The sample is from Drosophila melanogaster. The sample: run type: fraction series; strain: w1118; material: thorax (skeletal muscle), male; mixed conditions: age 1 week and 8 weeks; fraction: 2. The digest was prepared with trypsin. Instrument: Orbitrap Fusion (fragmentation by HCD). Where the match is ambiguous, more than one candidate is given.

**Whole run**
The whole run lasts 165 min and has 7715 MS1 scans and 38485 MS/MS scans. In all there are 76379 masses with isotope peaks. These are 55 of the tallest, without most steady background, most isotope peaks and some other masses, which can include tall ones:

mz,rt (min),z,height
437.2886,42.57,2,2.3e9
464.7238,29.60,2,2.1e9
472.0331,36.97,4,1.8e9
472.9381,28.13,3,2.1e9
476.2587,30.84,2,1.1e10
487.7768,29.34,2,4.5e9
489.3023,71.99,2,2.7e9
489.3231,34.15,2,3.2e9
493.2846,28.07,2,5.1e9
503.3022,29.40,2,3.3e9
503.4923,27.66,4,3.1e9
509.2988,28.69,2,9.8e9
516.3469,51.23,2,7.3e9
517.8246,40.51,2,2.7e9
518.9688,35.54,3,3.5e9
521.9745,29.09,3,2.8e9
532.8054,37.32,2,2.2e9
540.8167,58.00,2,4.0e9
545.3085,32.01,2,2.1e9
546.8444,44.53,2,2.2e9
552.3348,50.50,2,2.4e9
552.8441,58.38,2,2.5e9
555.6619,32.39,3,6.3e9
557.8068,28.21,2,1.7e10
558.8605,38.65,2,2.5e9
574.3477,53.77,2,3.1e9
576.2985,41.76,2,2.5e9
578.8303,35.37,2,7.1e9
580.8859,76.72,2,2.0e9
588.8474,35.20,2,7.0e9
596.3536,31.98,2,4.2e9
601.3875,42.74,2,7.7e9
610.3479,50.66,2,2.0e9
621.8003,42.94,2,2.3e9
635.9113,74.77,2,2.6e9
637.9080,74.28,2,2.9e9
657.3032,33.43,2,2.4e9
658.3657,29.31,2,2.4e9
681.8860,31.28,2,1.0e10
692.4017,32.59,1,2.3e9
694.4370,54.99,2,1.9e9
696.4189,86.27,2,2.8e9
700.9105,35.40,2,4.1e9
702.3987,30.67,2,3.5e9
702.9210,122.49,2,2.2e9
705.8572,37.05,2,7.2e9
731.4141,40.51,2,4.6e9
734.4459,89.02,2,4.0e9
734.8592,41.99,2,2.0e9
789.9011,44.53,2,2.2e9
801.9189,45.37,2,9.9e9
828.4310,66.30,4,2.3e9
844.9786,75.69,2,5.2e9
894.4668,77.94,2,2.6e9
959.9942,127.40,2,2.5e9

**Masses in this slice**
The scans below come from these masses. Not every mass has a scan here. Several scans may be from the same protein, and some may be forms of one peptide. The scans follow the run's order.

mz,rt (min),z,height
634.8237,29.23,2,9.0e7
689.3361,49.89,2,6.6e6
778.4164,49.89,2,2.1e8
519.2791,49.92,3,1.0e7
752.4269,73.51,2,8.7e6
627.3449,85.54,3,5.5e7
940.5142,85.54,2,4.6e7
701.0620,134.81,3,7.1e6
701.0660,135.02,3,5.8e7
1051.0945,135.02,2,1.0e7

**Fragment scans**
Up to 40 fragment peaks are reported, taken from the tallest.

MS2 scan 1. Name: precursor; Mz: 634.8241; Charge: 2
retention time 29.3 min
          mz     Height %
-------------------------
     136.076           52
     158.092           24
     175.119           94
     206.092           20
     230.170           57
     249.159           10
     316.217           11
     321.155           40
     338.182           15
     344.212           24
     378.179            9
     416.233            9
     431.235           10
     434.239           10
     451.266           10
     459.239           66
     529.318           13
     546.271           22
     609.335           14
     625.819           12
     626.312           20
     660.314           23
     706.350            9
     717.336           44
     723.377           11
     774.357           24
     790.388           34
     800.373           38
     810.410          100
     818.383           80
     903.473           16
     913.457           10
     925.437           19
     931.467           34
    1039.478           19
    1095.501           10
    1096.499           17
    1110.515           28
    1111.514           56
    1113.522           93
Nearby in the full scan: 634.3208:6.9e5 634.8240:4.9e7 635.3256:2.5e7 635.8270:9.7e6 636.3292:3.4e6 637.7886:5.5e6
Proposed peptides: {"[TMT6plex]-NDSNGTLYR": "near certain, 99%"}
Identified fragments:
immonium Y: 136.076
y1-NH3: 158.092
y1: 175.119
cleaved tag: 230.170
a1: 316.217
y2-NH3: 321.155
y2: 338.182
b1: 344.212
y3-NH3: 434.239
y3: 451.266
b2: 459.239
b3: 546.271
y5: 609.335
prec-H2O++: 625.819
prec-NH3++: 626.312
b4: 660.314
y6-NH3: 706.350
b5: 717.336
y6: 723.377
a6: 790.388
b6-H2O: 800.373
y7: 810.410
b6: 818.383
a7: 903.473
b7-H2O: 913.457
y8: 925.437
b7: 931.467

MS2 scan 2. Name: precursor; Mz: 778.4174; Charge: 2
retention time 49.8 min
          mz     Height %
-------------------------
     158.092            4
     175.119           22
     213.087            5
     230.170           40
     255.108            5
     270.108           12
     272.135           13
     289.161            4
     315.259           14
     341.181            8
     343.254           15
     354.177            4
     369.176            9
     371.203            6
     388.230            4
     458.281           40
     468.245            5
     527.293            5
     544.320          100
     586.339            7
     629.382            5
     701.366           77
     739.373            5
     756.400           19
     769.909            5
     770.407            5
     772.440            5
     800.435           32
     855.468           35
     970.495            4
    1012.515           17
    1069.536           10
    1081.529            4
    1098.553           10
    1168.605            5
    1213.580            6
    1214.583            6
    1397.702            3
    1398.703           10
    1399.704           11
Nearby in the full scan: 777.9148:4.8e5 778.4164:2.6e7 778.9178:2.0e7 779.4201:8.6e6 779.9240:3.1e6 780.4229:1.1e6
Proposed peptides: {"[TMT6plex]-LDQDVPDGVVNR": "near certain, 99%"}
Identified fragments:
y1-NH3: 158.092
y1: 175.119
int. PD: 213.087
cleaved tag: 230.170
int. PDG: 270.108
y2-NH3: 272.135
y2: 289.161
a1: 315.259
b1: 343.254
int. VPDG: 369.176
y3-NH3: 371.203
y3: 388.230
b2: 458.281
int. PDGVV: 468.245
y5-NH3: 527.293
y5: 544.320
b3: 586.339
b4: 701.366
y7-NH3: 739.373
y7: 756.400
prec-NH3++: 769.909
prec-NH3++ isotope: 770.407
a5: 772.440
b5: 800.435
y8: 855.468
y9: 970.495
b7: 1012.515
b8: 1069.536
y10-NH3: 1081.529
y10: 1098.553
b9: 1168.605
y11: 1213.580
y11 isotope: 1214.583

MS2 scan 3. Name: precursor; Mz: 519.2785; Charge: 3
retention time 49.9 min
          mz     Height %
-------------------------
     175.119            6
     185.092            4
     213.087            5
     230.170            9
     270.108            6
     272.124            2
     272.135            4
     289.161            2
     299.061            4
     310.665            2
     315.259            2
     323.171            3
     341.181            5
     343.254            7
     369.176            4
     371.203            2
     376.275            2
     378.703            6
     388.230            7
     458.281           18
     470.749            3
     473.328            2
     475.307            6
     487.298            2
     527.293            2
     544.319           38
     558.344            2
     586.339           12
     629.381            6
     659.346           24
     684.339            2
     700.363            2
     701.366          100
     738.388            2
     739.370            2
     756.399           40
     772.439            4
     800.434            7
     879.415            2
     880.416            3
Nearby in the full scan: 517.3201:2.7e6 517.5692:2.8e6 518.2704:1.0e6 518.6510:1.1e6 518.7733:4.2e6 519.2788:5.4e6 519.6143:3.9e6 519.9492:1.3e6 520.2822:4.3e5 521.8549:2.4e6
Same neutral mass as scan 2, in a different charge state and at about the same time. Shared peaks include scan 2's b3, b4, b5, y1, y2, y3, y5 and y7.
Proposed peptides: {"[TMT6plex]-LDQDVPDGVVNR": "near certain, 99%"}
Identified fragments:
y1: 175.119
int. PD-CO: 185.092
int. PD: 213.087
cleaved tag: 230.170
int. PDG: 270.108
int. DGV: 272.124
y2-NH3: 272.135
y2: 289.161
a1: 315.259
b1: 343.254
int. VPDG: 369.176
y3-NH3: 371.203
y7++: 378.703
y3: 388.230
b2: 458.281
y4: 487.298
y5-NH3: 527.293
y5: 544.319
a3: 558.344
b3: 586.339
y6: 659.346
b4-NH3: 684.339
b4: 701.366
y7-H2O: 738.388
y7-NH3: 739.370
y7: 756.399
a5: 772.439
b5: 800.434

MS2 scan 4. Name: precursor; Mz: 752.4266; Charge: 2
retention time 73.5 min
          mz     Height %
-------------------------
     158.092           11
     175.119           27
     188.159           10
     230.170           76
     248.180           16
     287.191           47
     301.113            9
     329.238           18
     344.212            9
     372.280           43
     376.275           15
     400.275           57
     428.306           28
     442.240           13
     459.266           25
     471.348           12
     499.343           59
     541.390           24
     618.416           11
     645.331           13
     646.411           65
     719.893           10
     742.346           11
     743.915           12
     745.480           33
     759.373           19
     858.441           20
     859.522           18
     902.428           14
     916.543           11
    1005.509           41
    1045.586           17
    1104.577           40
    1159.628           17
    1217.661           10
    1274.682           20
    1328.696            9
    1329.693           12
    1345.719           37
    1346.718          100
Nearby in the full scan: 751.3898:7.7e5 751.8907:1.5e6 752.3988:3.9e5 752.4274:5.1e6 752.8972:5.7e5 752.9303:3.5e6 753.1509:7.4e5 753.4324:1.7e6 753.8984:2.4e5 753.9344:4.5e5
Proposed peptides: {"[TMT6plex]-GIVFVNGENLGR": "near certain, 99%"}
Identified fragments:
y1-NH3: 158.092
y1: 175.119
cleaved tag: 230.170
b1: 287.191
int. NGE: 301.113
a2: 372.280
b2: 400.275
y4-NH3: 442.240
y4: 459.266
a3: 471.348
b3: 499.343
a4: 618.416
y6: 645.331
b4: 646.411
y7-NH3: 742.346
prec-NH3++: 743.915
b5: 745.480
y7: 759.373
y8: 858.441
b6: 859.522
b7: 916.543
y9: 1005.509
b8: 1045.586
y10: 1104.577
b9: 1159.628
y11: 1217.661

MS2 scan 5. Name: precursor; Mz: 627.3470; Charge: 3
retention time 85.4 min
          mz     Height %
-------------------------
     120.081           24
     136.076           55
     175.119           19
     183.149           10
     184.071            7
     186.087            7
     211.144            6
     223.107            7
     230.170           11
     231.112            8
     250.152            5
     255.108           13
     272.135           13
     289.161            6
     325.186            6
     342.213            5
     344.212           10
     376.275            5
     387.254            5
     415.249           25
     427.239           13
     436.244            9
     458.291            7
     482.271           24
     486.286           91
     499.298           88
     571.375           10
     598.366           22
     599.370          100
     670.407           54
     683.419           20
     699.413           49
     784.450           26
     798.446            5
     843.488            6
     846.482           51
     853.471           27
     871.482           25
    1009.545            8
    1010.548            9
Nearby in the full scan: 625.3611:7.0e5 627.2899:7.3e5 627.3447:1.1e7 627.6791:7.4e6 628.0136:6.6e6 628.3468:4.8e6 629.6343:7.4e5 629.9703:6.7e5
Proposed peptides: {"[TMT6plex]-NAAIANSYFTVPINR": "near certain, 99%"}
Identified fragments:
immonium F: 120.081
immonium Y: 136.076
y1: 175.119
int. PI-CO: 183.149
int. AN: 186.087
int. PI: 211.144
cleaved tag: 230.170
y4++: 250.152
y2-NH3: 272.135
y2: 289.161
int. PIN: 325.186
b1: 344.212
a2: 387.254
b2: 415.249
a3: 458.291
y4-NH3: 482.271
b3: 486.286
y4: 499.298
a4: 571.375
y5: 598.366
b4: 599.370
b5: 670.407
y6: 699.413
b6: 784.450
a7: 843.488
y7: 846.482
b7-H2O: 853.471
b7: 871.482
y8: 1009.545
y8 isotope: 1010.548

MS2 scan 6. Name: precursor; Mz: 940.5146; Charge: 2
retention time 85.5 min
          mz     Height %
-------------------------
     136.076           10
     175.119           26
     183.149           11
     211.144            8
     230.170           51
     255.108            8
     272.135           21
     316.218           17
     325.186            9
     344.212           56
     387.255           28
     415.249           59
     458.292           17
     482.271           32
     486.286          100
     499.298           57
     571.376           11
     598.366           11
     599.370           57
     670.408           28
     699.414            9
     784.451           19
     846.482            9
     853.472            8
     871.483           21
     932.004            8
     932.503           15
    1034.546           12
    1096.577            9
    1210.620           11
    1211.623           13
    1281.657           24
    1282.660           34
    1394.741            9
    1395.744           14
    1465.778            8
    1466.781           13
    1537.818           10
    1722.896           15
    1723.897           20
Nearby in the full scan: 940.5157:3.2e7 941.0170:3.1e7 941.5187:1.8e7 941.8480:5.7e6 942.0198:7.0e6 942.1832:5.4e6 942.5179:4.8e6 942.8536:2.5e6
Same neutral mass as scan 5, in a different charge state and at about the same time. The peaks in common include that scan's b5, b6, b7, y1, y4, y5, y6 and y7.
Proposed peptides: {"[TMT6plex]-NAAIANSYFTVPINR": "near certain, 99%"}
Identified fragments:
immonium Y: 136.076
y1: 175.119
int. PI-CO: 183.149
int. PI: 211.144
cleaved tag: 230.170
y2-NH3: 272.135
a1: 316.218
int. PIN: 325.186
b1: 344.212
a2: 387.255
b2: 415.249
a3: 458.292
y4-NH3: 482.271
b3: 486.286
y4: 499.298
a4: 571.376
y5: 598.366
b4: 599.370
b5: 670.408
y6: 699.414
b6: 784.451
y7: 846.482
b7-H2O: 853.472
b7: 871.483
prec-NH3++: 932.004
prec-NH3++ isotope: 932.503
b8: 1034.546
y9: 1096.577
y10: 1210.620
y10 isotope: 1211.623
y11: 1281.657
b10: 1282.660
y12: 1394.741
y12 isotope: 1395.744
y13: 1465.778
y13 isotope: 1466.781

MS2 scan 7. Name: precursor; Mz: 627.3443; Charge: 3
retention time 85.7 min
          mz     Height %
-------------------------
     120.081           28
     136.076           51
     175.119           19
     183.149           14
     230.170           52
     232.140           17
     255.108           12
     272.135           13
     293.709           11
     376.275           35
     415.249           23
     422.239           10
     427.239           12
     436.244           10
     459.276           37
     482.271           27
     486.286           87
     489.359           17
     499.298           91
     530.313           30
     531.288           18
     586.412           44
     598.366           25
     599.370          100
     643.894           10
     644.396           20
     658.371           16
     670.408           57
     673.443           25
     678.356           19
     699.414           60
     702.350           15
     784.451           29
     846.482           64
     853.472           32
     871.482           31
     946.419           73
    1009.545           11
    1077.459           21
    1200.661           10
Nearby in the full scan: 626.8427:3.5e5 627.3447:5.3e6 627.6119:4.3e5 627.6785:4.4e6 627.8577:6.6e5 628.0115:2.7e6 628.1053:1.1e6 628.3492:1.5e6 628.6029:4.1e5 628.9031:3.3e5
The same neutral mass as scan 6, at another charge and at about the same time. The peaks in common include that scan's b5, b6, b7, y1, y4, y5, y6 and y7.
Proposed peptides: {"[TMT6plex]-NAAIANSYFTVPINR": "near certain, 99%"}
Identified fragments:
immonium F: 120.081
immonium Y: 136.076
y1: 175.119
cleaved tag: 230.170
y2-NH3: 272.135
b2: 415.249
y4-NH3: 482.271
b3: 486.286
y4: 499.298
y5: 598.366
b4: 599.370
b5: 670.408
y6: 699.414
b6: 784.451
y7: 846.482
b7-H2O: 853.472
b7: 871.482
y8: 1009.545

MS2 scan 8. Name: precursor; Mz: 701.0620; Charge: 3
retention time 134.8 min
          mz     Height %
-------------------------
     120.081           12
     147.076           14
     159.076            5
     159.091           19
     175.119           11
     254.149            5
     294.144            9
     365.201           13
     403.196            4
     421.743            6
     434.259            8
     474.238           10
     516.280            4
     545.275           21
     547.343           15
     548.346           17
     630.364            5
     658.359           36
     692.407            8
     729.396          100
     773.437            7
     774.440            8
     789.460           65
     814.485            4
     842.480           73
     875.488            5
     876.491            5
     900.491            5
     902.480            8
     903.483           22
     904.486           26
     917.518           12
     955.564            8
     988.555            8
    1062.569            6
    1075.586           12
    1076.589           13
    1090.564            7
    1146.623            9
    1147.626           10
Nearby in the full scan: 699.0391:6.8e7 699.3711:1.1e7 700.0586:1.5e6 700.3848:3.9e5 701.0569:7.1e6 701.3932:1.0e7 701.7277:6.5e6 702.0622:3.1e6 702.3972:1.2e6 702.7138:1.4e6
Proposed peptides: {"[TMT6plex]-EDAIALLASAQPGTFLVR": "very likely, 90%"}
Identified fragments:
immonium F: 120.081
int. AS: 159.076
y1: 175.119
int. PGTF: 403.196
b2: 474.238
int. PGTFL: 516.280
b3: 545.275
a4: 630.364
b4: 658.359
y6: 692.407
b5: 729.396
y7: 789.460
y16++: 814.485
b6: 842.480
y8-NH3: 900.491
y8: 917.518
b7: 955.564
y9: 988.555
y10: 1075.586
y10 isotope: 1076.589
y11: 1146.623
y11 isotope: 1147.626

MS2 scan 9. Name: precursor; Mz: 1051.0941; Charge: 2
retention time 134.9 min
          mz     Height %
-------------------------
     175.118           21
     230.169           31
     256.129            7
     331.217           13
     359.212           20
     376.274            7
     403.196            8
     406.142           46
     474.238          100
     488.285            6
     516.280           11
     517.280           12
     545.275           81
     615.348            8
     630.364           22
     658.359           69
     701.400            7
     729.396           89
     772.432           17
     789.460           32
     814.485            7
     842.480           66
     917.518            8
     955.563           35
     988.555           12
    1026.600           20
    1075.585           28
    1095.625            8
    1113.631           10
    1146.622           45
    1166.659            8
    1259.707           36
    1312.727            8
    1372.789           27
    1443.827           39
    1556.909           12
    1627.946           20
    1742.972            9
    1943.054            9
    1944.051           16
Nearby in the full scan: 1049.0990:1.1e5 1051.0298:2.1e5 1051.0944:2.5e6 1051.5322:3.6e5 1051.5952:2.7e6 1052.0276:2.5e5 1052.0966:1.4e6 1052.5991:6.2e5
Same neutral mass as scan 8, at another charge and at about the same time. Shared peaks include scan 8's b7, y1, y7, y8, y9, y10, y11 and y16++.
Proposed peptides: {"[TMT6plex]-EDAIALLASAQPGTFLVR": "near certain, 99%"}
Identified fragments:
y1: 175.118
cleaved tag: 230.169
int. PGT: 256.129
a1: 331.217
b1: 359.212
int. PGTF: 403.196
b2: 474.238
int. PGTFL: 516.280
a3: 517.280
b3: 545.275
int. PGTFLV: 615.348
a4: 630.364
b4: 658.359
a5: 701.400
b5: 729.396
y7-NH3: 772.432
y7: 789.460
y16++: 814.485
b6: 842.480
y8: 917.518
b7: 955.563
y9: 988.555
b8: 1026.600
y10: 1075.585
b9-H2O: 1095.625
b9: 1113.631
y11: 1146.622
b10-H2O: 1166.659
y12: 1259.707
b11: 1312.727
y13: 1372.789
y14: 1443.827
y15: 1556.909
y16: 1627.946
y17: 1742.972

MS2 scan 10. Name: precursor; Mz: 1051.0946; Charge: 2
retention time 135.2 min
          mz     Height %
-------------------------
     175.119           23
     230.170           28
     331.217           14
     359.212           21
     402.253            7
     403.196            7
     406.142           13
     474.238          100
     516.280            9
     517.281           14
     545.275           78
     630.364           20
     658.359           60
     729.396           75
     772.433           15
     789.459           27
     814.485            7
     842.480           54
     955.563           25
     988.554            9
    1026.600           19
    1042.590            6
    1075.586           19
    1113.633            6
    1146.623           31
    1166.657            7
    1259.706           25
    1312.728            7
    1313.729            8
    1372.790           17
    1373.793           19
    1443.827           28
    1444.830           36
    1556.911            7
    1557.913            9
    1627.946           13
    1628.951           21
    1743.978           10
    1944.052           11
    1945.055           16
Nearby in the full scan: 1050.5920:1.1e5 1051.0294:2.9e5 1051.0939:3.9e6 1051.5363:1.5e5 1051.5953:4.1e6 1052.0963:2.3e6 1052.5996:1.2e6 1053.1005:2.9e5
The same precursor as scan 9 and at about the same time. Recurring here: that scan's y10, y11, y12, y13, y14, y15, y16 and y16++.
Proposed peptides: {"[TMT6plex]-EDAIALLASAQPGTFLVR": "near certain, 99%"}
Identified fragments:
y1: 175.119
cleaved tag: 230.170
a1: 331.217
b1: 359.212
int. PGTF: 403.196
b2: 474.238
int. PGTFL: 516.280
a3: 517.281
b3: 545.275
a4: 630.364
b4: 658.359
b5: 729.396
y7-NH3: 772.433
y7: 789.459
y16++: 814.485
b6: 842.480
b7: 955.563
y9: 988.554
b8: 1026.600
y10: 1075.586
b9: 1113.633
y11: 1146.623
b10-H2O: 1166.657
y12: 1259.706
b11: 1312.728
b11 isotope: 1313.729
y13: 1372.790
y13 isotope: 1373.793
y14: 1443.827
y14 isotope: 1444.830
y15: 1556.911
y15 isotope: 1557.913
y16: 1627.946
y16 isotope: 1628.951

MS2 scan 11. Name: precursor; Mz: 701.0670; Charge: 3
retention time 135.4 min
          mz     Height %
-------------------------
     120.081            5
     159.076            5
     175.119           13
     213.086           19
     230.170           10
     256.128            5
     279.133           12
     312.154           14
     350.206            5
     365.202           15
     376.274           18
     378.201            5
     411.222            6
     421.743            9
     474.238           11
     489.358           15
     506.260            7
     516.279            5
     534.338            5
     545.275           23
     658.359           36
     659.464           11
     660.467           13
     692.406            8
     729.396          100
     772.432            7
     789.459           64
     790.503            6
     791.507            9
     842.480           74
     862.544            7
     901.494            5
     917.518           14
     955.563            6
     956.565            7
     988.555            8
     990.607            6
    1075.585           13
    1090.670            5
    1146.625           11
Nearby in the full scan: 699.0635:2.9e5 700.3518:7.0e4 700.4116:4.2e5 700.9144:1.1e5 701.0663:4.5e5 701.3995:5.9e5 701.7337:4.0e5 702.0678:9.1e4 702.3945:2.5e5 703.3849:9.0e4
Same neutral mass as scan 10, in a different charge state and at about the same time. The peaks in common include scan 10's b5, b6, b7, y1, y7, y9, y10 and y11.
Proposed peptides: {"[TMT6plex]-EDAIALLASAQPGTFLVR": "near certain, 99%"}
Identified fragments:
immonium F: 120.081
int. AS: 159.076
y1: 175.119
cleaved tag: 230.170
int. PGT: 256.128
b2: 474.238
int. PGTFL: 516.279
y4: 534.338
b3: 545.275
b4: 658.359
y6: 692.406
b5: 729.396
y7-NH3: 772.432
y7: 789.459
b6: 842.480
y8: 917.518
b7: 955.563
b7 isotope: 956.565
y9: 988.555
y10: 1075.585
y11: 1146.625

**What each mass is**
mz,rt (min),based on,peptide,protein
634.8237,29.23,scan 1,[TMT6plex]-NDSNGTLYR,"Blistery, isoform A (Q9VHC3)"
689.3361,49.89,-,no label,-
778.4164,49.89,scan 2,[TMT6plex]-LDQDVPDGVVNR,"Blistery, isoform A (Q9VHC3)"
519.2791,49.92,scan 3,[TMT6plex]-LDQDVPDGVVNR,"Blistery, isoform A (Q9VHC3)"
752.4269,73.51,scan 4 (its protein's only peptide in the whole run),[TMT6plex]-GIVFVNGENLGR,Ect3 (rests on one peptide)
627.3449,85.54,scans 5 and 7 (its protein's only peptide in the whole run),[TMT6plex]-NAAIANSYFTVPINR,pyd3 (rests on one peptide)
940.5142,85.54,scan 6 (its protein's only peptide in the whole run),[TMT6plex]-NAAIANSYFTVPINR,pyd3 (rests on one peptide)
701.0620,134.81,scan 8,[TMT6plex]-EDAIALLASAQPGTFLVR,"Blistery, isoform A (Q9VHC3)"
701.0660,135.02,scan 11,[TMT6plex]-EDAIALLASAQPGTFLVR,"Blistery, isoform A (Q9VHC3)"
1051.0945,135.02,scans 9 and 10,[TMT6plex]-EDAIALLASAQPGTFLVR,"Blistery, isoform A (Q9VHC3)"

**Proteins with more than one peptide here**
- Scans 1, 2, 3, 8, 9, 10 and 11: 3 peptides of Blistery, isoform A (by, Q9VHC3). These scans cover residues 226-234, 278-289 and 466-483 of its 720 residues.